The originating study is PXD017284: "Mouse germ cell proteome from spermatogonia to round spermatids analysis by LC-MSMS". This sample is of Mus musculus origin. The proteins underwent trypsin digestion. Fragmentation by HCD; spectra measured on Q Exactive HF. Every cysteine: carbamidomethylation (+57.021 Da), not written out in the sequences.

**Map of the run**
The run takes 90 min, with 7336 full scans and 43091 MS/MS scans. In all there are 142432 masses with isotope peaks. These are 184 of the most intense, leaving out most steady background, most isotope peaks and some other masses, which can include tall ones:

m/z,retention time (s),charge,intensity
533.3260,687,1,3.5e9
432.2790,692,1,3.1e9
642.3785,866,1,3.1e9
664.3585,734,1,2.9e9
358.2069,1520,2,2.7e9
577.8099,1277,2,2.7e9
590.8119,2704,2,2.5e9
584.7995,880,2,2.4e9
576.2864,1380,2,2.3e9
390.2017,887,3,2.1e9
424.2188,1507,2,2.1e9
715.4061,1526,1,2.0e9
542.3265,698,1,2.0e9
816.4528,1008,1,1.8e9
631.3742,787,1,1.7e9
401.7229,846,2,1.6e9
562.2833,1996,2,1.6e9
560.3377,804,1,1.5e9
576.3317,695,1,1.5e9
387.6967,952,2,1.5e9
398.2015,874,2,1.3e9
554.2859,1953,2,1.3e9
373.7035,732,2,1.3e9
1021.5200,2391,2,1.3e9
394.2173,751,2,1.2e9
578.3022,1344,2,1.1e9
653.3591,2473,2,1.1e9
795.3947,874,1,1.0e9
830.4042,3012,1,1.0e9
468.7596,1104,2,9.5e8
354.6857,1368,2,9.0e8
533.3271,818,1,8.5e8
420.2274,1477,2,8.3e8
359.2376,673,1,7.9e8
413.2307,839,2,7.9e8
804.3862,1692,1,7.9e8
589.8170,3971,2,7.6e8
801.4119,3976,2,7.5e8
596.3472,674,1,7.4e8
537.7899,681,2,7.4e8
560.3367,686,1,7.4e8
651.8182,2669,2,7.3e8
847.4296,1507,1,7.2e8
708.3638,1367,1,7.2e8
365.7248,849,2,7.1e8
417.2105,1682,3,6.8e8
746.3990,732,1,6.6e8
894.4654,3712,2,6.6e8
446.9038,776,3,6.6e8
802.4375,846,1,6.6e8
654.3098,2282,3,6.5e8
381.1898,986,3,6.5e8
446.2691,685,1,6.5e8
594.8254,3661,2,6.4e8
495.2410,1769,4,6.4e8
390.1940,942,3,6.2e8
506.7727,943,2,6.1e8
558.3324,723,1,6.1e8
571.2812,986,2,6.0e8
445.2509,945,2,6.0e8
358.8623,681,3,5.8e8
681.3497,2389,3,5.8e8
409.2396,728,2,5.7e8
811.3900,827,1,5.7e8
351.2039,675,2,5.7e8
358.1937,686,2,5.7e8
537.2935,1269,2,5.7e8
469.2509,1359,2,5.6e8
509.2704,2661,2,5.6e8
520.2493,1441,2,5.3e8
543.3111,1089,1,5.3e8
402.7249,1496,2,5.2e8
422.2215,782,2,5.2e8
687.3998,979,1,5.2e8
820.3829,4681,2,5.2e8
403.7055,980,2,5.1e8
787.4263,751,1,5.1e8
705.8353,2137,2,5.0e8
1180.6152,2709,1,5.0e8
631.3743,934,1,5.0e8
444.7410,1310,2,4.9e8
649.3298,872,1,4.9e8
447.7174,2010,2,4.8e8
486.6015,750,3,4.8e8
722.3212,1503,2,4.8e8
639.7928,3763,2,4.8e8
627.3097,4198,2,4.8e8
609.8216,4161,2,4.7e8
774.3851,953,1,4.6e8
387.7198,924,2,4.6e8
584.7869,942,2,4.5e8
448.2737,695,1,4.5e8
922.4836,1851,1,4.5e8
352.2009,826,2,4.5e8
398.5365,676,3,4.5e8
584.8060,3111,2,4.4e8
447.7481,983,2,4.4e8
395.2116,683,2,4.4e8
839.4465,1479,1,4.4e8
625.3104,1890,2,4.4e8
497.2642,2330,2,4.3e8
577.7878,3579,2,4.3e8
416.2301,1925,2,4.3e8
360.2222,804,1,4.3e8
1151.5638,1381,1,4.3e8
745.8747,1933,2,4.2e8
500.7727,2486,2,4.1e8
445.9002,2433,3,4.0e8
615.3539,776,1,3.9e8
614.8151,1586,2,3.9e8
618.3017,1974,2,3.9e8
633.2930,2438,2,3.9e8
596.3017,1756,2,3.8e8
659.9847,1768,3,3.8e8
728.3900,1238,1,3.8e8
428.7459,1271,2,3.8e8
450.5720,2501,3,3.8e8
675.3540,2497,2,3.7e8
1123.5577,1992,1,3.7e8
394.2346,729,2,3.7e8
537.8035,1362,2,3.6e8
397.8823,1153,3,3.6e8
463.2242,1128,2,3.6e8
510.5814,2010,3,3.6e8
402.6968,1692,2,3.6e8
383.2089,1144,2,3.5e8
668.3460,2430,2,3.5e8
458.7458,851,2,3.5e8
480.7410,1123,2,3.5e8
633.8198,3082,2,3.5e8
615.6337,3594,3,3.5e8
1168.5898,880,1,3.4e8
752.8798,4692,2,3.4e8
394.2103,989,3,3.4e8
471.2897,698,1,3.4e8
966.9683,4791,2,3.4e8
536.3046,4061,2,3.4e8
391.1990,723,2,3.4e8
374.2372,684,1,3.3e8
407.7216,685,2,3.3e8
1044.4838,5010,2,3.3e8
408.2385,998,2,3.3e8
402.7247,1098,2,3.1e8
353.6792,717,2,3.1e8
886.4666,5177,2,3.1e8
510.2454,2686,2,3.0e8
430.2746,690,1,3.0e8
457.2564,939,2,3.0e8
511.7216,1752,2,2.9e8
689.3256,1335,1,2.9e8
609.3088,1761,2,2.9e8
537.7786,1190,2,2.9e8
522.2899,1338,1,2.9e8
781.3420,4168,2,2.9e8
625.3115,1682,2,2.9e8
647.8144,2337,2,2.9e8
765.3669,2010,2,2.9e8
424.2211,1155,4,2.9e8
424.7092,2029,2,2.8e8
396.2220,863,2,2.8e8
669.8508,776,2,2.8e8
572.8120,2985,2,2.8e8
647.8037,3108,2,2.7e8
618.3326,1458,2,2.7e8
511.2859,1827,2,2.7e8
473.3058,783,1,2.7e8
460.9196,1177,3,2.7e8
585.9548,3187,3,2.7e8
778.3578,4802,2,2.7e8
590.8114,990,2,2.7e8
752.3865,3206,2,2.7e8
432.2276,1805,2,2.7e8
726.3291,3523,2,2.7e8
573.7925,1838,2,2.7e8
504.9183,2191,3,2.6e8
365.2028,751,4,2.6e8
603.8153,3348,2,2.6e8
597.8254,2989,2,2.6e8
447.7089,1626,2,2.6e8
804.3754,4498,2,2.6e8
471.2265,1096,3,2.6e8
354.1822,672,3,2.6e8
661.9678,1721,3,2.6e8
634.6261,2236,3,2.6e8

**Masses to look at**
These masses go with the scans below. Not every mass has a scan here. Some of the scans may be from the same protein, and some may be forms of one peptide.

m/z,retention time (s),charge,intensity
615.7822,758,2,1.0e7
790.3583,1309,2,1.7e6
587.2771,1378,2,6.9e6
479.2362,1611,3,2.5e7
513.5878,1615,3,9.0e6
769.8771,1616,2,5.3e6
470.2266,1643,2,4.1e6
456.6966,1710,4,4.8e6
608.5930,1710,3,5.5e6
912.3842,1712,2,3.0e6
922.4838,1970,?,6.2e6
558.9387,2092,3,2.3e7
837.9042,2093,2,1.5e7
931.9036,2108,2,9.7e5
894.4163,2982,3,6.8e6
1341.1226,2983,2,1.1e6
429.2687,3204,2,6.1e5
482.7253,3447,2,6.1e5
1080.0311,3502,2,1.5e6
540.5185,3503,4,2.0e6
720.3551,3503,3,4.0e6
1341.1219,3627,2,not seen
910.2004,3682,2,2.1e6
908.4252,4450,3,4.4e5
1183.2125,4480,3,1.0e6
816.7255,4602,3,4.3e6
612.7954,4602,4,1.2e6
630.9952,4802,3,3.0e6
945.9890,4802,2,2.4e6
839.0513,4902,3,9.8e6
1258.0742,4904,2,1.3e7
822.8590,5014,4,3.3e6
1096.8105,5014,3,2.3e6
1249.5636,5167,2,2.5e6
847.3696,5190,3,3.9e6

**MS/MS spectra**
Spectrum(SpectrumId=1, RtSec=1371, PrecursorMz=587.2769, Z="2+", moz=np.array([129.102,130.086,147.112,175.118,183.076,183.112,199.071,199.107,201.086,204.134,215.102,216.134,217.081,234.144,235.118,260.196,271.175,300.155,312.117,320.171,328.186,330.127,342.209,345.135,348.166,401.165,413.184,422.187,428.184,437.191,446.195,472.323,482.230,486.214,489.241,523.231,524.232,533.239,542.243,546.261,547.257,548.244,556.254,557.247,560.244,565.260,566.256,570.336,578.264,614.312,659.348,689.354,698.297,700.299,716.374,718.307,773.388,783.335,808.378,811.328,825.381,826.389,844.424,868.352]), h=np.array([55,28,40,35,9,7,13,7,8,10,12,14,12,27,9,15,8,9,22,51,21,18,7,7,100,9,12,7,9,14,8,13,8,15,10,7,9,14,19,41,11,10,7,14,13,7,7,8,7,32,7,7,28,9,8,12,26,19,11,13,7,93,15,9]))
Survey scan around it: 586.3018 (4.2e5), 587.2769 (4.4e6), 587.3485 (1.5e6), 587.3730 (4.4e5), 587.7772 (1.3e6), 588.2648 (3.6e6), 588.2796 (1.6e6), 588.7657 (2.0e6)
Assignments:
- 147.11: y(1)
- 204.13: y(2)
- 489.24: y(7)
- 546.26: y(8)
- 659.35: y(9)
- 773.39: y(11)
- 844.42: y(12)
- 201.09: b(2)
- 330.13: b(3)
- 401.17: b(4)
- 129.10: y(1)-H2O
- 130.09: y(1)-NH3
- 183.08: b(2)-H2O
- 312.12: b(3)-H2O
Candidate: [Acetyl]-ASEAGGIGGGGGGGK
Confidence: 0.99
Protein: Nuclear pore complex protein Nup153 (Nup153, E9Q3G8)

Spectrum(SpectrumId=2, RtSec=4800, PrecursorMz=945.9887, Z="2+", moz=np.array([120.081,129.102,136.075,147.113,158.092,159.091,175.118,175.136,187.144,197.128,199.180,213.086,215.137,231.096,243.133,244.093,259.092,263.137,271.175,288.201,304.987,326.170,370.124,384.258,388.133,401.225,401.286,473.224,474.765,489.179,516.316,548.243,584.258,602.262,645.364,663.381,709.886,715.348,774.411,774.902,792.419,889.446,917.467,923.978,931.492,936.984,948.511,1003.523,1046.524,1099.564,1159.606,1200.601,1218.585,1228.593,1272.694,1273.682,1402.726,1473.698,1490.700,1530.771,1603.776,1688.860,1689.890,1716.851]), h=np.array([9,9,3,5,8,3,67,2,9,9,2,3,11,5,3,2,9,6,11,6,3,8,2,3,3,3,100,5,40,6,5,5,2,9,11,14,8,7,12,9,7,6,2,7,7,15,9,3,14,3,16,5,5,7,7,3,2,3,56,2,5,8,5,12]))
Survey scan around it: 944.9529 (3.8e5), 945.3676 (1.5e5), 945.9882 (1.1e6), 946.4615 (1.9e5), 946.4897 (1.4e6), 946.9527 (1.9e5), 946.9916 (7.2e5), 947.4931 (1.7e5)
Assignments:
- 175.12: y(1)
- 288.20: y(2)
- 401.29: y(3)
- 516.32: y(4)
- 663.38: y(5)
- 792.42: y(6)
- 948.51: y(7)
- 474.77: y(7)++
- 645.36: y(10)++
- 709.89: y(11)++
- 774.41: y(12)++
- 889.45: y(14)++
- 215.14: b(2)
- 473.22: b(4)
- 602.26: b(5)
- 715.35: b(6)
- 1099.56: b(9)
- 1228.59: b(10)
- 1490.70: b(12)
- 1603.78: b(13)
- 1716.85: b(14)
- 158.09: y(1)-NH3
- 271.18: y(2)-NH3
- 384.26: y(3)-NH3
- 931.49: y(7)-NH3
- 1046.52: y(8)-NH3
- 1159.61: y(9)-NH3
- 1272.69: y(10)-NH3
- 1530.77: y(12)-NH3
- 197.13: b(2)-H2O
- 326.17: b(3)-H2O
- 584.26: b(5)-H2O
- 1473.70: b(12)-NH3
- 187.14: a(2)
- 1200.60: a(10)
- 1688.86: a(14)
- 936.98: p-H2O++
- 213.09: internal TE-H2O
- 231.10: internal TE
- 243.13: internal EL
- 259.09: internal EE
- 370.12: internal EEE-H2O
- 388.13: internal EEE
- 489.18: internal TEEE
- 548.24: internal DREF
- 120.08: immonium F
Candidate: LTEEELLDREFDLLR
Confidence: 0.99
Protein: BMP-2-inducible protein kinase (Bmp2k, Q91Z96)

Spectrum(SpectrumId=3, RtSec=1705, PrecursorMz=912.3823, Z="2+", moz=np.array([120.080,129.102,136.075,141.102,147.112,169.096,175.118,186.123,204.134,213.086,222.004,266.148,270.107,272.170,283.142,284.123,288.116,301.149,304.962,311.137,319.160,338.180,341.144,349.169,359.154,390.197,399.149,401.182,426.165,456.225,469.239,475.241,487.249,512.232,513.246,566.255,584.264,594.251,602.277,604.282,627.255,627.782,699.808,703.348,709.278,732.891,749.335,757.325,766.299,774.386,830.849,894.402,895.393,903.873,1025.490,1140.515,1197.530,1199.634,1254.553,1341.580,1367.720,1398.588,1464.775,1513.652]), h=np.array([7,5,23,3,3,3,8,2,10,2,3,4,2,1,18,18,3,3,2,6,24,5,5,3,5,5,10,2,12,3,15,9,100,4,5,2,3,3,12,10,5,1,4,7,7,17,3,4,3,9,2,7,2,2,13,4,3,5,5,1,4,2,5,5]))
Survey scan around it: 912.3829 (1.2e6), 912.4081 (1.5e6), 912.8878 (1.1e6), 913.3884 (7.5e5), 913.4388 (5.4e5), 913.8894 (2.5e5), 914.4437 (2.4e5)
Assignments:
- 175.12: y(1)
- 338.18: y(2)
- 475.24: y(3)
- 604.28: y(4)
- 703.35: y(5)
- 774.39: y(6)
- 1025.49: y(8)
- 513.25: y(8)++
- 1140.52: y(9)
- 1197.53: y(10)
- 1254.55: y(11)
- 627.78: y(11)++
- 1341.58: y(12)
- 699.81: y(13)++
- 1513.65: y(14)
- 757.33: y(14)++
- 830.85: y(15)++
- 311.14: b(2)
- 426.17: b(3)
- 283.14: a(2)
- 903.87: p-NH3++
- 120.08: immonium F
- 136.08: immonium Y
Candidate: YFDGSGGN[Deamidated]NHAVEHYR
Confidence: 0.99
Protein: Ubiquitin carboxyl-terminal hydrolase 5 (Usp5, P56399)

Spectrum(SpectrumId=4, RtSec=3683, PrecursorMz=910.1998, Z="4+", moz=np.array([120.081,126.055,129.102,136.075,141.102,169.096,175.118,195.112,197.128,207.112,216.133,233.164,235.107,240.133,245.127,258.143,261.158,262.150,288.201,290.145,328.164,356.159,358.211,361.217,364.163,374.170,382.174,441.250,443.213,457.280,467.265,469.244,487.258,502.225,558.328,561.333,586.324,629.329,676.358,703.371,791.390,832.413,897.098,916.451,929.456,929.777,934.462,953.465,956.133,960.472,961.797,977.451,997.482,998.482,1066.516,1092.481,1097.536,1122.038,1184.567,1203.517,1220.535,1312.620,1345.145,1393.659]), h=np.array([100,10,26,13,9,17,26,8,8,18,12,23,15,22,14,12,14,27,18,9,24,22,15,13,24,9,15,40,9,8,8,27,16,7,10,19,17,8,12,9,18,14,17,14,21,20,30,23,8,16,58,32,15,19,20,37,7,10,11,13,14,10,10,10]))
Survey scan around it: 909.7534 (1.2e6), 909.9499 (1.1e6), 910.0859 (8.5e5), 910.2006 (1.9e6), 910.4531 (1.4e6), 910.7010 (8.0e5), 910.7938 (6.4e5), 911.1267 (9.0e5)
Assignments:
- 175.12: y(1)
- 288.20: y(2)
- 703.37: y(7)
- 832.41: y(8)
- 960.47: y(9)
- 1097.54: y(10)
- 1184.57: y(11)
- 1312.62: y(12)
- 1345.15: y(27)++
- 897.10: y(27)+++
- 1393.66: y(28)++
- 929.46: y(28)+++
- 961.80: y(29)+++
- 374.17: b(3)
- 487.26: b(4)
- 586.32: b(5)
- 356.16: b(3)-H2O
- 469.24: b(4)-H2O
- 558.33: a(5)
- 358.21: internal PFL
- 457.28: internal PFLV
- 120.08: immonium F
Candidate: EPFLVPAPPPPLKDESGGGGGPEVQSHQEAASGELR at M+1
Confidence: 0.90
Protein: 7SK snRNA methylphosphate capping enzyme (Mepce, Q8K3A9)

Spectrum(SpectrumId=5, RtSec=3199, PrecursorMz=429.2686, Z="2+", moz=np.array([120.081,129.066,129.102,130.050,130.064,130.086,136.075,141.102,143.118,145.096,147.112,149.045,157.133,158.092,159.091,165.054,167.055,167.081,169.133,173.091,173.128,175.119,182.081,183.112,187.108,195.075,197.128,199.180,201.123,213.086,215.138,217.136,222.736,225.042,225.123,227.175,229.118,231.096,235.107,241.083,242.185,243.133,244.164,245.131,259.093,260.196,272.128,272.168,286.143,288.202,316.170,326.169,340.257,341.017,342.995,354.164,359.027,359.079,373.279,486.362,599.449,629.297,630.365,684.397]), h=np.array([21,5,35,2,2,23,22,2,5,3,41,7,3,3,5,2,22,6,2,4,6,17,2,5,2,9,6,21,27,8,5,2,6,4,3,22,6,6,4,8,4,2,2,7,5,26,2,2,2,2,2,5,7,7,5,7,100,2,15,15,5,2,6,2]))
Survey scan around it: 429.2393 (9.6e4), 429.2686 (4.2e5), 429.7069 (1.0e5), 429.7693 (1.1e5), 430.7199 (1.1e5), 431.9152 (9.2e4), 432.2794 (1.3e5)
Assignments:
- 147.11: y(1)
- 260.20: y(2)
- 373.28: y(3)
- 486.36: y(4)
- 599.45: y(5)
- 259.09: b(2)
- 129.10: y(1)-H2O
- 130.09: y(1)-NH3
- 242.19: y(2)-H2O
- 241.08: b(2)-H2O
- 354.16: b(3)-H2O
- 231.10: a(2)
- 340.26: internal ILL
Candidate: EEILLIK
Confidence: 0.99
Protein: Multifunctional protein CAD (Cad, B2RQC6)

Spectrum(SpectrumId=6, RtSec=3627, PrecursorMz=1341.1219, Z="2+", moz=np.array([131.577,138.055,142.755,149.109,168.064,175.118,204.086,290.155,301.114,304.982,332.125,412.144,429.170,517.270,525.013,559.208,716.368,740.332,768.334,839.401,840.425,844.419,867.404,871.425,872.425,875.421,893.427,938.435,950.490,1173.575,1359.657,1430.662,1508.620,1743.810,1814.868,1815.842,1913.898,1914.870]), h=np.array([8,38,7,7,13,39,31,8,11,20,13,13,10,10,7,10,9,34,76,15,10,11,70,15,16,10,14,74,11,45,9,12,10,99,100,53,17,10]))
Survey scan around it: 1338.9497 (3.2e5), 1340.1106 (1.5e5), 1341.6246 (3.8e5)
Assignments:
- 175.12: y(1)
- 517.27: y(5)
- 716.37: y(7)
- 844.42: y(8)
- 1173.58: y(11)
- 1359.66: y(13)
- 1430.66: y(14)
- 1743.81: y(17)
- 872.43: y(17)++
- 1814.87: y(18)
- 1913.90: y(19)
- 332.13: b(3)
- 768.33: b(7)
- 867.40: b(8)
- 938.44: b(9)
- 740.33: a(7)
- 839.40: a(8)
Candidate: MAEIGEHVAPSEAAN[Deamidated]SLEQAQAAAER
Confidence: 0.90
Protein: Multifunctional protein CAD (Cad, B2RQC6)

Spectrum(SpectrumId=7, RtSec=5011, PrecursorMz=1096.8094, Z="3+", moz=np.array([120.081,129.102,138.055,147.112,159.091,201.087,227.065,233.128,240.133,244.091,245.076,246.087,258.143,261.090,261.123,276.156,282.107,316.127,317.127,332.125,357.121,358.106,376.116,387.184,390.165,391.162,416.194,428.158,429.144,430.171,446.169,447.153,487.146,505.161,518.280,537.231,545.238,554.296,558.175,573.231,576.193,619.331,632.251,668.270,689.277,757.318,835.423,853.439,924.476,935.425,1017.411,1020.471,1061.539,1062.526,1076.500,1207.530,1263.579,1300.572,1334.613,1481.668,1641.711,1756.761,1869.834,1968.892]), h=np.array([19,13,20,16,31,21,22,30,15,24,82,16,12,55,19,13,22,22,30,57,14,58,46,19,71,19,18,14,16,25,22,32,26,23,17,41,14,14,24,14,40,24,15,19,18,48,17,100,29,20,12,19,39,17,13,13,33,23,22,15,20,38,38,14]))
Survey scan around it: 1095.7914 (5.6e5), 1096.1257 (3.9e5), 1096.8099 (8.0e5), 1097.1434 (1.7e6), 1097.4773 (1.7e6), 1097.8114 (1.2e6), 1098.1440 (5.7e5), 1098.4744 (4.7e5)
Assignments:
- 147.11: y(1)
- 276.16: y(2)
- 518.28: y(4)
- 619.33: y(5)
- 853.44: y(7)
- 924.48: y(8)
- 1061.54: y(9)
- 1263.58: y(11)
- 1334.61: y(12)
- 1641.71: y(14)
- 1756.76: y(15)
- 1869.83: y(16)
- 935.43: y(16)++
- 1968.89: y(17)
- 1020.47: y(18)++
- 1207.53: y(21)++
- 1300.57: y(22)++
- 245.08: b(2)
- 376.12: b(3)
- 505.16: b(4)
- 576.19: b(5)
- 689.28: b(6)
- 129.10: y(1)-H2O
- 258.14: y(2)-H2O
- 387.18: y(3)-H2O
- 835.42: y(7)-H2O
- 227.07: b(2)-H2O
- 358.11: b(3)-H2O
- 487.15: b(4)-H2O
- 201.09: internal EA
- 244.09: internal EN
- 246.09: internal NM
- 261.09: internal ME
- 316.13: internal WE
- 317.13: internal NMA
- 332.13: internal MEA
- 416.19: internal NMAV
- 430.17: internal WEN
- 446.17: internal ENMA
- 447.15: internal DMEA
- 120.08: immonium F
- 159.09: immonium W
Candidate: EDMEALWENMAVIDCFASDHAPHTLEEK
Confidence: 0.99
Protein: Multifunctional protein CAD (Cad, B2RQC6)

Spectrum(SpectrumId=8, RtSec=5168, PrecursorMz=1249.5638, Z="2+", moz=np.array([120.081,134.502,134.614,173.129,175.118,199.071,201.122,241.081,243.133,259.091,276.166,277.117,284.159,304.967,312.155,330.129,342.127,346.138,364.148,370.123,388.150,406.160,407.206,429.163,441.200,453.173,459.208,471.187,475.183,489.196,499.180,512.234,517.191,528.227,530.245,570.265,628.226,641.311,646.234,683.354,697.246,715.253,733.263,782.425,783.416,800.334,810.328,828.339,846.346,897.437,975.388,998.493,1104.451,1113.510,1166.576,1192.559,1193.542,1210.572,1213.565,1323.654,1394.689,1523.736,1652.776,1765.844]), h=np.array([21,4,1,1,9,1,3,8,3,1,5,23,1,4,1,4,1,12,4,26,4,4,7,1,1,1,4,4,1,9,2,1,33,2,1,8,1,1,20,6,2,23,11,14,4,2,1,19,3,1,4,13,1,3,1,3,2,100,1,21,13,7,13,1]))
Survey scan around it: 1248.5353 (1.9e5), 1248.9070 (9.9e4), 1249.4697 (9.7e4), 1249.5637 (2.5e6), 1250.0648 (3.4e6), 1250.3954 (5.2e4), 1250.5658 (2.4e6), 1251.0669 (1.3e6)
Assignments:
- 175.12: y(1)
- 276.17: y(2)
- 407.21: y(3)
- 570.27: y(4)
- 683.35: y(5)
- 782.43: y(6)
- 897.44: y(7)
- 998.49: y(8)
- 1113.51: y(9)
- 1210.57: y(10)
- 1323.65: y(11)
- 1394.69: y(12)
- 1523.74: y(13)
- 1652.78: y(14)
- 1765.84: y(15)
- 241.08: b(2)
- 370.12: b(3)
- 517.19: b(4)
- 646.23: b(5)
- 733.26: b(6)
- 846.35: b(7)
- 975.39: b(8)
- 1192.56: y(10)-H2O
- 1193.54: y(10)-NH3
- 499.18: b(4)-H2O
- 628.23: b(5)-H2O
- 715.25: b(6)-H2O
- 828.34: b(7)-H2O
- 342.13: a(3)
- 489.20: a(4)
- 173.13: internal SI-CO
- 201.12: internal SI
- 243.13: internal IE
- 259.09: internal EE
- 277.12: internal EF
- 330.13: internal EEA
- 346.14: internal FES-H2O
- 364.15: internal FES
- 388.15: internal EEF-H2O
- 406.16: internal EEF
- 429.16: internal PDTD
- 459.21: internal ESIE
- 528.23: internal PDTDV
- 641.31: internal PDTDVL
- 120.08: immonium F
Candidate: [Gln->pyro-Glu]-QEEFESIEEALPDTDVLYMTR
Confidence: 0.99
Protein: Multifunctional protein CAD (Cad, B2RQC6)

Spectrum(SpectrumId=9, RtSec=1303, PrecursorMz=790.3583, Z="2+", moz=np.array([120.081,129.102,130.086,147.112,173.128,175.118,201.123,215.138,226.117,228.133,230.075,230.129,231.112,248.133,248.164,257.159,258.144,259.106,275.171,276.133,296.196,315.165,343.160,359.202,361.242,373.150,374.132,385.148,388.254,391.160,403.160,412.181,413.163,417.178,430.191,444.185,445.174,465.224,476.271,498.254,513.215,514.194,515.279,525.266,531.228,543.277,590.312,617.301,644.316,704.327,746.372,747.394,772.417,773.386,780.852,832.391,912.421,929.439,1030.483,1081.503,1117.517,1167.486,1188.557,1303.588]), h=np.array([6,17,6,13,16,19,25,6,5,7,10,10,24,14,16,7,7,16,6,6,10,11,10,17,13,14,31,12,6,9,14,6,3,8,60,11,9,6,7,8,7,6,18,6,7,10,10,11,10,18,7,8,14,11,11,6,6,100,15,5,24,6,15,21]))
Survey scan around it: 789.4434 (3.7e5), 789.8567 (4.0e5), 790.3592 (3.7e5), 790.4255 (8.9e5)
Assignments:
- 175.12: y(1)
- 359.20: y(3)
- 617.30: y(6)
- 704.33: y(7)
- 832.39: y(8)
- 929.44: y(9)
- 465.22: y(9)++
- 1030.48: y(10)
- 1117.52: y(11)
- 1188.56: y(12)
- 1303.59: y(13)
- 276.13: b(2)
- 391.16: b(3)
- 912.42: y(9)-NH3
- 259.11: b(2)-NH3
- 373.15: b(3)-H2O
- 374.13: b(3)-NH3
- 444.19: b(4)-H2O
- 445.17: b(4)-NH3
- 780.85: p-H2O++
- 226.12: internal PQ
- 120.08: immonium F
Candidate: QFDASTPQSGSNPSR at M+1
Confidence: 0.99
Protein: DNA excision repair protein ERCC-6-like (Ercc6l, Q8BHK9)

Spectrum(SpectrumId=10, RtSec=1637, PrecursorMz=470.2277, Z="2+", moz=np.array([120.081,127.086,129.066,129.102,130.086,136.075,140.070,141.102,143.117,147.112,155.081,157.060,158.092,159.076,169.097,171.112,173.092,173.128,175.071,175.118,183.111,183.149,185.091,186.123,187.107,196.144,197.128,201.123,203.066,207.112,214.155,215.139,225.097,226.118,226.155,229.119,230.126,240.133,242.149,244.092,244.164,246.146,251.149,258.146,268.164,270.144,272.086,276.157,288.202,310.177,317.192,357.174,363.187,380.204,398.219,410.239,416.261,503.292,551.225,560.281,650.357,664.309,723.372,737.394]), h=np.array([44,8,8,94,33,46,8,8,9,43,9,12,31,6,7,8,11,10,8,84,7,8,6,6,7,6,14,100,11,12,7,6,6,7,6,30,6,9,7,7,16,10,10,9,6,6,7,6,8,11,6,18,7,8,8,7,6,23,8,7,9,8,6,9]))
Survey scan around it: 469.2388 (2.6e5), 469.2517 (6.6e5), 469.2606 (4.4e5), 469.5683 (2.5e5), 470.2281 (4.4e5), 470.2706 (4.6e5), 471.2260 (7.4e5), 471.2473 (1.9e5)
Assignments:
- 175.12: y(1)
- 317.19: y(3)
- 416.26: y(4)
- 503.29: y(5)
- 650.36: y(6)
- 737.39: y(7)
- 203.07: b(2)
- 158.09: y(1)-NH3
- 272.09: b(3)-H2O
- 175.07: a(2)
- 240.13: internal SVA-H2O
- 242.15: internal VAA
- 258.15: internal SVA
- 120.08: immonium F
Candidate: SDSFSVAAR
Confidence: 0.99
Protein: Protein Shroom2 (Shroom2, A2ALU4)

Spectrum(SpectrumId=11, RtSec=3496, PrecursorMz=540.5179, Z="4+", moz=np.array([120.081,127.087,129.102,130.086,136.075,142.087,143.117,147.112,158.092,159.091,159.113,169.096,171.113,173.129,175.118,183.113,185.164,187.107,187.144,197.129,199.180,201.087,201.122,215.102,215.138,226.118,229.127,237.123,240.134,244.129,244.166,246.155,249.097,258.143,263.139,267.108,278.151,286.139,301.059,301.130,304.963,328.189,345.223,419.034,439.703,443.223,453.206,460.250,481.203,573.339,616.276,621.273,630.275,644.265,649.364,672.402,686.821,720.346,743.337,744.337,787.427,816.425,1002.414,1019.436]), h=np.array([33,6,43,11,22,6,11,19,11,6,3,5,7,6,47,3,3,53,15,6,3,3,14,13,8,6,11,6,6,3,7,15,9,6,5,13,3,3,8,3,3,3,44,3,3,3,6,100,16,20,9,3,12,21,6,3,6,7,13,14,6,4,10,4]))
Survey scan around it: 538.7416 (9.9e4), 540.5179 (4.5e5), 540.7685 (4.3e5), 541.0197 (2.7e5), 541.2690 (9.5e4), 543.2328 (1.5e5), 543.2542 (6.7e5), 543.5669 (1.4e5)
Assignments:
- 175.12: y(1)
- 246.16: y(2)
- 345.22: y(3)
- 460.25: y(4)
- 573.34: y(5)
- 672.40: y(6)
- 787.43: y(7)
- 215.10: b(2)
- 481.20: b(4)
- 644.27: b(5)
- 743.34: b(6)
- 1002.41: b(9)
- 630.28: b(11)++
- 686.82: b(12)++
- 744.34: b(13)++
- 158.09: y(1)-NH3
- 229.13: y(2)-NH3
- 443.22: y(4)-NH3
- 328.19: y(6)-NH3++
- 621.27: b(11)-H2O++
- 187.11: a(2)
- 453.21: a(4)
- 143.12: internal VA-CO
- 171.11: internal VA
- 240.13: internal KE-H2O
- 244.13: internal DK
- 249.10: internal EH-H2O
- 258.14: internal KE
- 263.14: internal YV
- 267.11: internal EH
- 286.14: internal DVA
- 301.13: internal HY
- 136.08: immonium Y
Candidate: DVEHYVGSDKEIDVIDVAR
Confidence: 0.99
Protein: Histone lysine demethylase PHF8 (Phf8, Q80TJ7)

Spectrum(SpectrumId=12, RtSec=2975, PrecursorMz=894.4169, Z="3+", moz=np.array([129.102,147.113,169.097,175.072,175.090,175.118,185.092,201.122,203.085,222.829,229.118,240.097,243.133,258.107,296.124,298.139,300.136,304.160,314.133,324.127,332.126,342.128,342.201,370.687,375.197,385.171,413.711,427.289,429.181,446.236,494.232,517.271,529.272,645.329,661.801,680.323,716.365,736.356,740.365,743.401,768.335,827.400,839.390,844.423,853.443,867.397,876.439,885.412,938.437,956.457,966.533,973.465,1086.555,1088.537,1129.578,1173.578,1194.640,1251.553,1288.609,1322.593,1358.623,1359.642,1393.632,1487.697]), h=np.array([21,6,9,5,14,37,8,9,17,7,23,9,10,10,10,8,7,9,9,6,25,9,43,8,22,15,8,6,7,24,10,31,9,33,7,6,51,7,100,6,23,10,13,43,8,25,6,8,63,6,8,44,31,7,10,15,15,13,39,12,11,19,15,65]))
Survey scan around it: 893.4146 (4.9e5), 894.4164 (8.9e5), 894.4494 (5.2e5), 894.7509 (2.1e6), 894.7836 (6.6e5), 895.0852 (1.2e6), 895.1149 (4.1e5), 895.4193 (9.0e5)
Same neutral mass as scan 6, in a different charge state, but 11 min earlier. Shared peaks include that scan's b(8), b(9), y(1), y(5), y(7), y(8), y(11) and y(13).
Assignments:
- 175.12: y(1)
- 304.16: y(2)
- 375.20: y(3)
- 446.24: y(4)
- 517.27: y(5)
- 645.33: y(6)
- 716.37: y(7)
- 844.42: y(8)
- 973.47: y(9)
- 1086.56: y(10)
- 1173.58: y(11)
- 1288.61: y(12)
- 1359.64: y(13)
- 680.32: y(13)++
- 203.09: b(2)
- 332.13: b(3)
- 768.34: b(7)
- 867.40: b(8)
- 938.44: b(9)
- 1251.55: b(12)
- 1322.59: b(13)
- 661.80: b(13)++
- 1393.63: b(14)
- 827.40: y(8)-NH3
- 413.71: y(8)-H2O++
- 175.09: a(2)
- 169.10: internal AP
- 185.09: internal PS
- 201.12: internal SL
- 240.10: internal EQ-H2O
- 243.13: internal EI
- 258.11: internal EQ
- 296.12: internal PSE-H2O
- 314.13: internal PSE
- 324.13: internal GEH
- 385.17: internal APSE
Candidate: MAEIGEHVAPSEAAN[Deamidated]SLEQAQAAAER
Confidence: 0.99
Protein: Multifunctional protein CAD (Cad, B2RQC6)

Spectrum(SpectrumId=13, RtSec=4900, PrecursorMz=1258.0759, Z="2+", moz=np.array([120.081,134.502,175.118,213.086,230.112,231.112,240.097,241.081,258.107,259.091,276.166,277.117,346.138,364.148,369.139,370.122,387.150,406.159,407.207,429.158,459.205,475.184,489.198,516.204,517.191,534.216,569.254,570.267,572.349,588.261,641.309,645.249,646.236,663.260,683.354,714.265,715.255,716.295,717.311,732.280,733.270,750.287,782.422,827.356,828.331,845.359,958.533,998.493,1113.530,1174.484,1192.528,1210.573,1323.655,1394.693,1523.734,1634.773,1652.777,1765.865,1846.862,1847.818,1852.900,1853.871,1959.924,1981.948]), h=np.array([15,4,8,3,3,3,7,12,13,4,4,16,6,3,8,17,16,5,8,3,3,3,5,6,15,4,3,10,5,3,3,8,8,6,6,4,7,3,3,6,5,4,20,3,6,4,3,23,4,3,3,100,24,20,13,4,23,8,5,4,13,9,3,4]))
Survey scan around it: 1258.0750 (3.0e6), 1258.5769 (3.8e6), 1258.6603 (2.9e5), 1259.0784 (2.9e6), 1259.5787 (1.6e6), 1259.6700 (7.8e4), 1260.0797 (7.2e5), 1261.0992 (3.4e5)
Relative to scan 8, this peptide measures about 17.02 Da heavier. Shared peaks include that scan's y(8), y(9), y(10), y(11), y(12), y(13), y(14) and y(15). Shifted by that mass: scan 8's b(2) to 258.11, b(3) to 387.15, b(4) to 534.22, b(5) to 663.26, b(6) to 750.29.
Assignments:
- 175.12: y(1)
- 276.17: y(2)
- 407.21: y(3)
- 570.27: y(4)
- 683.35: y(5)
- 782.42: y(6)
- 998.49: y(8)
- 1113.53: y(9)
- 1210.57: y(10)
- 1323.66: y(11)
- 1394.69: y(12)
- 1523.73: y(13)
- 1652.78: y(14)
- 1765.87: y(15)
- 1852.90: y(16)
- 1981.95: y(17)
- 258.11: b(2)
- 387.15: b(3)
- 534.22: b(4)
- 663.26: b(5)
- 750.29: b(6)
- 1634.77: y(14)-H2O
- 240.10: b(2)-H2O
- 241.08: b(2)-NH3
- 369.14: b(3)-H2O
- 370.12: b(3)-NH3
- 516.20: b(4)-H2O
- 517.19: b(4)-NH3
- 645.25: b(5)-H2O
- 646.24: b(5)-NH3
- 732.28: b(6)-H2O
- 733.27: b(6)-NH3
- 845.36: b(7)-H2O
- 1174.48: b(10)-H2O
- 230.11: a(2)
- 213.09: internal PD
- 259.09: internal EE
- 277.12: internal EF
- 346.14: internal FES-H2O
- 364.15: internal FES
- 406.16: internal EEF
- 429.16: internal PDTD
- 459.21: internal ESIE
- 641.31: internal PDTDVL
- 120.08: immonium F
Candidate: QEEFESIEEALPDTDVLYMTR
Confidence: 0.99
Protein: Multifunctional protein CAD (Cad, B2RQC6)

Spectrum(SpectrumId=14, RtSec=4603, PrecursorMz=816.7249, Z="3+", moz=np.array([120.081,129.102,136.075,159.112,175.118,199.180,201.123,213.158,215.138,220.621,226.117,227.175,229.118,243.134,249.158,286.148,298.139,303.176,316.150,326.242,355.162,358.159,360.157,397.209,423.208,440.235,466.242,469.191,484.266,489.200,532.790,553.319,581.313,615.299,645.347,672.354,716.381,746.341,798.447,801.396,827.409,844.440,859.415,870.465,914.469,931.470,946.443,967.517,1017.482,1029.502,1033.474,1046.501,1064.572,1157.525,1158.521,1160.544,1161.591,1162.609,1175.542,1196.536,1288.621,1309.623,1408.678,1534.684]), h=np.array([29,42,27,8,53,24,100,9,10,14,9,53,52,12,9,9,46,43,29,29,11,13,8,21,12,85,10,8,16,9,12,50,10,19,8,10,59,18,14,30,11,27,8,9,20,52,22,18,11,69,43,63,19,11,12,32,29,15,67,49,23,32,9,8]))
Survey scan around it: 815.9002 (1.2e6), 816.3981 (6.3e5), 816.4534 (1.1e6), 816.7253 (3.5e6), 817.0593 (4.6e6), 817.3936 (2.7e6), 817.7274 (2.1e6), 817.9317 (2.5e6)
Assignments:
- 175.12: y(1)
- 303.18: y(2)
- 440.24: y(3)
- 220.62: y(3)++
- 553.32: y(4)
- 716.38: y(5)
- 844.44: y(6)
- 931.47: y(7)
- 466.24: y(7)++
- 1046.50: y(8)
- 1175.54: y(9)
- 1288.62: y(10)
- 1534.68: y(12)
- 1017.48: y(16)++
- 229.12: b(2)
- 316.15: b(3)
- 672.35: b(6)
- 801.40: b(7)
- 1029.50: b(9)
- 1160.54: b(10)
- 286.15: y(2)-NH3
- 423.21: y(3)-NH3
- 827.41: y(6)-NH3
- 1157.53: y(9)-H2O
- 1158.52: y(9)-NH3
- 298.14: b(3)-H2O
- 397.21: b(4)-H2O
- 201.12: a(2)
- 215.14: internal EL-CO
- 243.13: internal EL
- 358.16: internal ELD
- 360.16: internal LDM
- 489.20: internal ELDM
- 136.08: immonium Y
Candidate: DLSVKEELDMLEDSQYIHQR
Confidence: 0.99
Protein: DNA excision repair protein ERCC-6-like (Ercc6l, Q8BHK9)

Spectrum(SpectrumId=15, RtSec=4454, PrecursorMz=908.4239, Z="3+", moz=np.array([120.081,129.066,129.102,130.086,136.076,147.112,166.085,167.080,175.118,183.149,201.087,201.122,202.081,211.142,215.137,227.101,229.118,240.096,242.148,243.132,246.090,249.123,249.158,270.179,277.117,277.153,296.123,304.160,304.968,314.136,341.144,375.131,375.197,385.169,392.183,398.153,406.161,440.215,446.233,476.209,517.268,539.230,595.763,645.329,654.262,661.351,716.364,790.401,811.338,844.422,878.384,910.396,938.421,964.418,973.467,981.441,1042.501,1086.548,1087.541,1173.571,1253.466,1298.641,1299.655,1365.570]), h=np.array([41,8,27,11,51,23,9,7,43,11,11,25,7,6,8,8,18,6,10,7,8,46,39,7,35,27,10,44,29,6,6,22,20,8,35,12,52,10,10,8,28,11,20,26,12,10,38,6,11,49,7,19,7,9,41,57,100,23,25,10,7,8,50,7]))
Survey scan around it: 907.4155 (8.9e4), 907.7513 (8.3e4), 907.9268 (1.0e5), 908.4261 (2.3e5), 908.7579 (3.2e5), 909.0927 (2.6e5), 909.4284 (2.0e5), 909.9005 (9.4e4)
Compared with scan 6, this peptide measures about 42.02 Da heavier. Shared peaks include that scan's y(1), y(5), y(7), y(8) and y(11).
Assignments:
- 175.12: y(1)
- 304.16: y(2)
- 375.20: y(3)
- 446.23: y(4)
- 517.27: y(5)
- 645.33: y(6)
- 716.36: y(7)
- 844.42: y(8)
- 973.47: y(9)
- 1086.55: y(10)
- 1173.57: y(11)
- 246.09: b(2)
- 375.13: b(3)
- 811.34: b(7)
- 910.40: b(8)
- 981.44: b(9)
- 296.12: internal PSE-H2O
- 314.14: internal PSE
- 385.17: internal APSE
Candidate: [Carbamyl]-MAEIGEHVAPSEAANSLEQAQAAAER
Confidence: 0.85
Protein: Multifunctional protein CAD (Cad, B2RQC6)

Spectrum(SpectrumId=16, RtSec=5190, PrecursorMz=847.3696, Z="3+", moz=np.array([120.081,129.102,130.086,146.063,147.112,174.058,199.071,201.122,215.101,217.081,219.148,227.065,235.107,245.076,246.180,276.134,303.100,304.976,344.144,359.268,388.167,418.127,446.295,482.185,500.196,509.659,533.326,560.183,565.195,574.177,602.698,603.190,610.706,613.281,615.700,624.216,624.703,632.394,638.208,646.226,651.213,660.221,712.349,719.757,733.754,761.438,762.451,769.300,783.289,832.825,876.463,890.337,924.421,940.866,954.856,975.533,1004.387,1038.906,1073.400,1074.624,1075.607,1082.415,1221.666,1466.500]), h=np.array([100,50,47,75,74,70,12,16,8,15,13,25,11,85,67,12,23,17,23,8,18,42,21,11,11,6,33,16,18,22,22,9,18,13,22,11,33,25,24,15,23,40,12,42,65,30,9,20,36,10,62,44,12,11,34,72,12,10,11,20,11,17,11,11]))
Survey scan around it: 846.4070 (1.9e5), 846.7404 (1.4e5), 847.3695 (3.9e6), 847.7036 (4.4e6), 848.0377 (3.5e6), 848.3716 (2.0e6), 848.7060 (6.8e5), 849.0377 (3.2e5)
Assignments:
- 147.11: y(1)
- 246.18: y(2)
- 446.30: y(4)
- 533.33: y(5)
- 632.39: y(6)
- 761.44: y(7)
- 876.46: y(8)
- 975.53: y(9)
- 1221.67: y(11)
- 1466.50: b(12)
- 129.10: y(1)-H2O
- 130.09: y(1)-NH3
- 344.14: internal VDE
- 120.08: immonium F
Candidate: MEDFQAS[Phospho]EETAFVVDEVSSIVK
Confidence: 0.65
Could also be: MEDFQASEET[Phospho]AFVVDEVSSIVK (confidence 0.20)
Protein: Dynein light chain Tctex-type 1 (Dynlt1, P51807), if the peptide is right

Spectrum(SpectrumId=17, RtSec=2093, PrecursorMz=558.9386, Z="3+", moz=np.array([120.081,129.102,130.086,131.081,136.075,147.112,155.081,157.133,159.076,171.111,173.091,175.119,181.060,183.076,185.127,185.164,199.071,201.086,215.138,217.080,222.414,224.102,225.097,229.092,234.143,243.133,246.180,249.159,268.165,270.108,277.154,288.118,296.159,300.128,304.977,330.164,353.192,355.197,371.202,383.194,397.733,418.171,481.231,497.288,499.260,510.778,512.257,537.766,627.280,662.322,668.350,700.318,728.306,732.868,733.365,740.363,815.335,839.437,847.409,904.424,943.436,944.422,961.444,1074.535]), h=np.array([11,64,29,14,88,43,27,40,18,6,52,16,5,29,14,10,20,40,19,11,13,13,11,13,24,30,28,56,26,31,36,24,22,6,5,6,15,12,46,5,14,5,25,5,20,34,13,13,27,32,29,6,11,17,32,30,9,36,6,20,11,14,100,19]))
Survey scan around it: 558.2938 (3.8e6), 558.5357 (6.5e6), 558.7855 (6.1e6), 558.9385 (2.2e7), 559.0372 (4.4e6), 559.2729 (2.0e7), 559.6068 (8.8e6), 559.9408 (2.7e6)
Assignments:
- 147.11: y(1)
- 234.14: y(2)
- 371.20: y(3)
- 499.26: y(4)
- 662.32: y(5)
- 733.37: y(6)
- 847.41: y(7)
- 904.42: y(8)
- 961.44: y(9)
- 481.23: y(9)++
- 1074.54: y(10)
- 537.77: y(10)++
- 201.09: b(2)
- 129.10: y(1)-H2O
- 130.09: y(1)-NH3
- 353.19: y(3)-H2O
- 943.44: y(9)-H2O
- 944.42: y(9)-NH3
- 183.08: b(2)-H2O
- 296.16: b(3)-H2O
- 173.09: a(2)
- 131.08: internal SA-CO
- 157.13: internal AI-CO
- 159.08: internal SA
- 171.11: internal IG
- 185.13: internal AI
- 199.07: internal ES-H2O
- 215.14: internal IE-CO
- 217.08: internal ES
- 225.10: internal HS
- 229.09: internal GGN
- 243.13: internal IE
- 270.11: internal ESA-H2O
- 288.12: internal ESA
- 300.13: internal GGNA
- 330.16: internal IES
- 136.08: immonium Y
Candidate: EAIESAIGGNAYQHSK
Confidence: 0.99
Protein: Dynein light chain Tctex-type 1 (Dynlt1, P51807)
Likely co-fragmented peptide: YLVIDEAHR, charge 2, m/z 558.29; its peaks: y(1) 175.12, b(2) 277.15, y(4) 512.26, y(5) 627.28, y(6) 740.36, y(7) 839.44

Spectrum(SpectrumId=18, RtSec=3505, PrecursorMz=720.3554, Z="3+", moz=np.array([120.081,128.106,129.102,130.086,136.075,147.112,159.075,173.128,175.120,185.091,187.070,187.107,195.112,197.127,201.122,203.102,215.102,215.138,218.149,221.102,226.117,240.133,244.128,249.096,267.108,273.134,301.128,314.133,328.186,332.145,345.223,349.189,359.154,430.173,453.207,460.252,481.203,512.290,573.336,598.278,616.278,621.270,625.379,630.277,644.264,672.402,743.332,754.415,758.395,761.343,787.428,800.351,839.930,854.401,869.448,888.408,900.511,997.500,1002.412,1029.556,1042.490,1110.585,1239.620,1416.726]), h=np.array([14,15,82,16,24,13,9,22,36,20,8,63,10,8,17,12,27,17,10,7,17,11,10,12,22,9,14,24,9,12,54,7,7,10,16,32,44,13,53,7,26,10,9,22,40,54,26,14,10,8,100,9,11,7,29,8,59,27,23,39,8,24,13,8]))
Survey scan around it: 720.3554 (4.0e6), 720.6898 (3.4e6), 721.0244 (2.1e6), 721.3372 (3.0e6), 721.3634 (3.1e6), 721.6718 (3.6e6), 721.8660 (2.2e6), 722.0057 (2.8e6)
The same neutral mass as scan 11, in a different charge state and at about the same time. The peaks in common include that scan's b(9), b(11)++, y(1), y(3), y(4), y(5), y(6) and y(7).
Assignments:
- 175.12: y(1)
- 345.22: y(3)
- 460.25: y(4)
- 573.34: y(5)
- 672.40: y(6)
- 787.43: y(7)
- 900.51: y(8)
- 1029.56: y(9)
- 1416.73: y(13)
- 758.40: y(14)++
- 839.93: y(15)++
- 215.10: b(2)
- 481.20: b(4)
- 644.26: b(5)
- 743.33: b(6)
- 800.35: b(7)
- 1002.41: b(9)
- 630.28: b(11)++
- 621.27: b(11)-H2O++
- 187.11: a(2)
- 453.21: a(4)
- 244.13: internal DK
- 249.10: internal EH-H2O
- 267.11: internal EH
- 273.13: internal HY-CO
- 301.13: internal HY
- 328.19: internal IDV
- 359.15: internal VGSD
- 430.17: internal EHY
- 136.08: immonium Y
Candidate: DVEHYVGSDKEIDVIDVAR
Confidence: 0.99
Protein: Histone lysine demethylase PHF8 (Phf8, Q80TJ7)

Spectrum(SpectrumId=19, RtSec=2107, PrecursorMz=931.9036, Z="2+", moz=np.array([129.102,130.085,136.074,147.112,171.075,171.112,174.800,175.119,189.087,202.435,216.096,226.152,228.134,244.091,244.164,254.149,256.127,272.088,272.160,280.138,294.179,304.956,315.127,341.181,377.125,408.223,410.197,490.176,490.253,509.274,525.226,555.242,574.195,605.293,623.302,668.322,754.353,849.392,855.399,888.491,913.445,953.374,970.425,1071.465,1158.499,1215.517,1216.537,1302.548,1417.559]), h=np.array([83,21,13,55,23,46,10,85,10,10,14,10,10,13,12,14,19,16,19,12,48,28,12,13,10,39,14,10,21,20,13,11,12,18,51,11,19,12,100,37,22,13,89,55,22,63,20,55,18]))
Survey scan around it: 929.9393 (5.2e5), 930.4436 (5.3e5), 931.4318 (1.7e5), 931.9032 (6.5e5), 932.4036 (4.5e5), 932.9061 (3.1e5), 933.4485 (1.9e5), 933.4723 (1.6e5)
Assignments:
- 147.11: y(1)
- 294.18: y(2)
- 408.22: y(3)
- 509.27: y(4)
- 754.35: y(6)
- 855.40: y(7)
- 970.43: y(8)
- 1071.47: y(9)
- 1158.50: y(10)
- 1215.52: y(11)
- 1302.55: y(12)
- 171.11: b(2)
- 272.16: b(3)
- 129.10: y(1)-H2O
- 130.09: y(1)-NH3
- 605.29: y(5)-H2O
- 254.15: b(3)-H2O
- 341.18: b(4)-H2O
- 244.16: a(3)
- 171.08: internal TS-H2O
- 189.09: internal TS
- 216.10: internal NT
Candidate: LGTSSDSGSTN[Deamidated]TMNTNFK
Confidence: 0.99
Protein: Nuclear pore complex protein Nup153 (Nup153, E9Q3G8)

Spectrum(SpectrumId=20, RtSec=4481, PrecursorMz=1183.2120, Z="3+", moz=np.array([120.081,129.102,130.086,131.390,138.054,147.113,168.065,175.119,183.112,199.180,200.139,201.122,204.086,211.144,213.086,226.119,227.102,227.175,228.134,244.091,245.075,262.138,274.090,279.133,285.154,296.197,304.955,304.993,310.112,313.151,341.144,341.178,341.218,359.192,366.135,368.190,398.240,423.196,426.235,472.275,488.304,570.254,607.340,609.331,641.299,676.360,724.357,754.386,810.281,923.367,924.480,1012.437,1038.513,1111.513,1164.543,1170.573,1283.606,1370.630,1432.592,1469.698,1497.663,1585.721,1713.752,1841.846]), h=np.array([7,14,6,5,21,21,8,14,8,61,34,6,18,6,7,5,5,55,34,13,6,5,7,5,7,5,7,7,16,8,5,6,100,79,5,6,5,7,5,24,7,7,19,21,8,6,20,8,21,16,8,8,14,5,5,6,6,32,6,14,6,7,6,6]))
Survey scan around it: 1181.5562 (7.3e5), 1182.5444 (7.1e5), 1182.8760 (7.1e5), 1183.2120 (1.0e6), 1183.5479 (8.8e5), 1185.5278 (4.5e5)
Assignments:
- 147.11: y(1)
- 262.14: y(2)
- 359.19: y(3)
- 472.28: y(4)
- 609.33: y(5)
- 724.36: y(6)
- 924.48: y(8)
- 1038.51: y(9)
- 1283.61: y(11)
- 1370.63: y(12)
- 1469.70: y(13)
- 1713.75: y(15)
- 1841.85: y(16)
- 227.18: b(2)
- 341.22: b(3)
- 129.10: y(1)-H2O
- 130.09: y(1)-NH3
- 341.18: y(3)-H2O
- 1585.72: b(29)-NH3++
- 199.18: a(2)
- 183.11: internal SI-H2O
- 200.14: internal LN-CO
- 201.12: internal SI
- 211.14: internal LP
- 213.09: internal PD
- 228.13: internal LN
- 244.09: internal QD
- 245.08: internal DE
- 285.15: internal NLG
- 398.24: internal LNLG
- 120.08: immonium F
Candidate: LLNLGTATFSAQDENEQEDVSNMNSIDHLPDK at M+2
Confidence: 0.85
Protein: DNA excision repair protein ERCC-6-like (Ercc6l, Q8BHK9)

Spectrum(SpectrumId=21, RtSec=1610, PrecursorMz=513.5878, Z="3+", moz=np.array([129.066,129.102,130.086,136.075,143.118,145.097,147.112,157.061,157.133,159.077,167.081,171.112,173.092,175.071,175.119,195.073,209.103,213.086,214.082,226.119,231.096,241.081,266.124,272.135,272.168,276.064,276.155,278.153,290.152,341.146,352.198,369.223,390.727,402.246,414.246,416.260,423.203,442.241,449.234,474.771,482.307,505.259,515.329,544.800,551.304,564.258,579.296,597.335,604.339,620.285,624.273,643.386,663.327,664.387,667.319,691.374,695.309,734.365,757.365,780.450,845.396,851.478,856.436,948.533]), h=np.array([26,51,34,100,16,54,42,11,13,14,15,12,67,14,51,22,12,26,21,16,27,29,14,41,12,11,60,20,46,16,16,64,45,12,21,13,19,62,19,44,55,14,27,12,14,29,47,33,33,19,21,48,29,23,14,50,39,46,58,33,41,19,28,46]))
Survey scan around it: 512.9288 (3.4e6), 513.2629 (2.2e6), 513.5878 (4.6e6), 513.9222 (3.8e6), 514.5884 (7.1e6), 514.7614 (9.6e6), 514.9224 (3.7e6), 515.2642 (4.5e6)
Assignments:
- 175.12: y(1)
- 402.25: y(3)
- 515.33: y(4)
- 643.39: y(5)
- 780.45: y(6)
- 390.73: y(6)++
- 851.48: y(7)
- 948.53: y(8)
- 474.77: y(8)++
- 544.80: y(10)-H2O++
- 241.08: b(2)-H2O
- 231.10: a(2)
Candidate: EESSGTPAHQLNLR
Confidence: 0.99
Protein: Fermitin family homolog 2 (Fermt2, Q8CIB5)

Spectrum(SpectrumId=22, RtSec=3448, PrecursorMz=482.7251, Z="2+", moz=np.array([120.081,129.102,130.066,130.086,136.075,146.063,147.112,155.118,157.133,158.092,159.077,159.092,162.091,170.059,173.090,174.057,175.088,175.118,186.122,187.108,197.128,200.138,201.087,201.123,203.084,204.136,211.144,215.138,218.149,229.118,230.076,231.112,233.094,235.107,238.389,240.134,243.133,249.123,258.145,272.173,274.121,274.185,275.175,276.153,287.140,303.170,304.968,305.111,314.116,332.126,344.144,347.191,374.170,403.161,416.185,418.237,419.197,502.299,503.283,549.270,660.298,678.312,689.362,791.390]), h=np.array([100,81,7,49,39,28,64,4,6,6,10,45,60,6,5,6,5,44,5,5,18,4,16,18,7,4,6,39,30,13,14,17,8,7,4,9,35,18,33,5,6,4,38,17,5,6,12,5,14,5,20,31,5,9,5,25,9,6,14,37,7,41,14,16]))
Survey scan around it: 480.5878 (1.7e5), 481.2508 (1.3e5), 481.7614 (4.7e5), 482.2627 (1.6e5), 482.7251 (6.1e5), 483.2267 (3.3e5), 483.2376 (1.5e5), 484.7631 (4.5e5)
Assignments:
- 147.11: y(1)
- 276.15: y(2)
- 347.19: y(3)
- 549.27: y(5)
- 678.31: y(6)
- 791.39: y(7)
- 174.06: b(1)
- 287.14: b(2)
- 416.19: b(3)
- 129.10: y(1)-H2O
- 130.09: y(1)-NH3
- 258.15: y(2)-H2O
- 660.30: y(6)-H2O
- 146.06: a(1)
- 274.12: internal MAA
- 314.12: internal EMA-H2O
- 332.13: internal EMA
- 403.16: internal EMAA
Candidate: [Acetyl]-MIEMAAEK
Confidence: 0.99
Protein: 7SK snRNA methylphosphate capping enzyme (Mepce, Q8K3A9)

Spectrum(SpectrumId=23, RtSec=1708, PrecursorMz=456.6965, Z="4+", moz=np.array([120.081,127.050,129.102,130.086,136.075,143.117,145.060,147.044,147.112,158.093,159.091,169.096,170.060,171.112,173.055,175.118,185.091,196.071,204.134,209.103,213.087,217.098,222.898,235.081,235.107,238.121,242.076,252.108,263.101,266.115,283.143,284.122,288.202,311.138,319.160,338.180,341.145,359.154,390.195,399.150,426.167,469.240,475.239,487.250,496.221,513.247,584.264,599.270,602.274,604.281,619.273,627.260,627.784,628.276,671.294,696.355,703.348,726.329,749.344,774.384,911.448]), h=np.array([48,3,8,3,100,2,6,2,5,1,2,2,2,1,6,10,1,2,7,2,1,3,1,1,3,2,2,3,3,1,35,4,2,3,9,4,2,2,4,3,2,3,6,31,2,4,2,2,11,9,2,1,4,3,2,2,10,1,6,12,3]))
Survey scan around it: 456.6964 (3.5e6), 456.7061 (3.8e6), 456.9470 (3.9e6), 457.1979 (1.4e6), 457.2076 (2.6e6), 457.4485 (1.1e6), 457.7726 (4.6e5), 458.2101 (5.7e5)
The same neutral mass as scan 3, in a different charge state and at about the same time. Shared peaks include that scan's y(1), y(2), y(3), y(4), y(5), y(6), y(8)++ and y(11)++.
Assignments:
- 175.12: y(1)
- 338.18: y(2)
- 475.24: y(3)
- 238.12: y(3)++
- 604.28: y(4)
- 703.35: y(5)
- 774.38: y(6)
- 911.45: y(7)
- 513.25: y(8)++
- 599.27: y(10)++
- 627.78: y(11)++
- 671.29: y(12)++
- 311.14: b(2)
- 426.17: b(3)
- 158.09: y(1)-NH3
- 619.27: y(11)-NH3++
- 283.14: a(2)
- 127.05: internal GS-H2O
- 143.12: internal AV-CO
- 145.06: internal GS
- 171.11: internal AV
- 173.06: internal DG
- 209.10: internal HA
- 235.11: internal FD-CO
- 252.11: internal NH
- 263.10: internal FD
- 120.08: immonium F
- 136.08: immonium Y
Candidate: YFDGSGGN[Deamidated]NHAVEHYR
Confidence: 0.90
Could also be: YFDGSGGNN[Deamidated]HAVEHYR (confidence 0.10)
Protein: Ubiquitin carboxyl-terminal hydrolase 5 (Usp5, P56399)

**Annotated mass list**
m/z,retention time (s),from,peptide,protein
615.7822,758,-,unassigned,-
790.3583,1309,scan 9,QFDASTPQSGSNPSR at M+1,Ercc6l
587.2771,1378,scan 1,[Acetyl]-ASEAGGIGGGGGGGK,Nup153
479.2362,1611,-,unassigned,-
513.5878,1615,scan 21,EESSGTPAHQLNLR,Fermt2
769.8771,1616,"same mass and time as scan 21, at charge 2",EESSGTPAHQLNLR,Fermt2
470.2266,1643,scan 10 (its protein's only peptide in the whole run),SDSFSVAAR,Shroom2 (rests on one peptide)
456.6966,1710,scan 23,YFDGSGGN[Deamidated]NHAVEHYR (site uncertain),Usp5
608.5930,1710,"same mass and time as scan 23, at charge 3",YFDGSGGN[Deamidated]NHAVEHYR (site uncertain),Usp5
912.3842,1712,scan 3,YFDGSGGN[Deamidated]NHAVEHYR,Usp5
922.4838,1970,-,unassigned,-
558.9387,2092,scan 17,EAIESAIGGNAYQHSK,Dynlt1
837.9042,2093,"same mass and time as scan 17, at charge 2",EAIESAIGGNAYQHSK,Dynlt1
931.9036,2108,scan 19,LGTSSDSGSTN[Deamidated]TMNTNFK,Nup153
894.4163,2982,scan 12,MAEIGEHVAPSEAAN[Deamidated]SLEQAQAAAER,Cad
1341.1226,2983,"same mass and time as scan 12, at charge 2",MAEIGEHVAPSEAAN[Deamidated]SLEQAQAAAER,Cad
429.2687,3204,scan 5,EEILLIK,Cad
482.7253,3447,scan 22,[Acetyl]-MIEMAAEK,Mepce
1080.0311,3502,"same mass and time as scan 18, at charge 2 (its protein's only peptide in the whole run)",DVEHYVGSDKEIDVIDVAR,Phf8 (rests on one peptide)
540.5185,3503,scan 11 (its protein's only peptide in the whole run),DVEHYVGSDKEIDVIDVAR,Phf8 (rests on one peptide)
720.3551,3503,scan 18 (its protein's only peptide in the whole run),DVEHYVGSDKEIDVIDVAR,Phf8 (rests on one peptide)
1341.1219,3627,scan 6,MAEIGEHVAPSEAAN[Deamidated]SLEQAQAAAER,Cad
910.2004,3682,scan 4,EPFLVPAPPPPLKDESGGGGGPEVQSHQEAASGELR at M+1,Mepce
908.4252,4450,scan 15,[Carbamyl]-MAEIGEHVAPSEAANSLEQAQAAAER,Cad
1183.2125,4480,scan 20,LLNLGTATFSAQDENEQEDVSNMNSIDHLPDK at M+2,Ercc6l
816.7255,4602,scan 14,DLSVKEELDMLEDSQYIHQR,Ercc6l
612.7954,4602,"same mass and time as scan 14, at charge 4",DLSVKEELDMLEDSQYIHQR,Ercc6l
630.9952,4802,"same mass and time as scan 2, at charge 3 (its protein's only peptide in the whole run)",LTEEELLDREFDLLR,Bmp2k (rests on one peptide)
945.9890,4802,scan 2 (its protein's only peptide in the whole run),LTEEELLDREFDLLR,Bmp2k (rests on one peptide)
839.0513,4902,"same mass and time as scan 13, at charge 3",QEEFESIEEALPDTDVLYMTR,Cad
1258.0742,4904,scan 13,QEEFESIEEALPDTDVLYMTR,Cad
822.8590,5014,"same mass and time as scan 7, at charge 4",EDMEALWENMAVIDCFASDHAPHTLEEK,Cad
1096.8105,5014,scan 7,EDMEALWENMAVIDCFASDHAPHTLEEK,Cad
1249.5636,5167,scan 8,[Gln->pyro-Glu]-QEEFESIEEALPDTDVLYMTR,Cad
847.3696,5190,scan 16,MEDFQAS[Phospho]EETAFVVDEVSSIVK (uncertain),"Dynlt1, if the peptide is right"

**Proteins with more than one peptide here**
- Scans 1 and 19: 2 peptides of Nuclear pore complex protein Nup153 (Nup153, E9Q3G8). These scans cover residues 2-16 and 923-940 of its 1462 residues.
- Scans 4 and 22: 2 peptides of 7SK snRNA methylphosphate capping enzyme (Mepce, Q8K3A9). These scans cover residues 1-44 of its 666 residues.
- Scans 5, 6, 7, 8, 12, 13 and 15: 4 peptides of Multifunctional protein CAD (Cad, B2RQC6). These scans cover residues 522-547, 1619-1625, 1668-1695 and 2126-2146 of its 2225 residues.
- Scans 9, 14 and 20: 3 peptides of DNA excision repair protein ERCC-6-like (Ercc6l, Q8BHK9). These scans cover residues 425-456, 684-703 and 1052-1066 of its 1240 residues.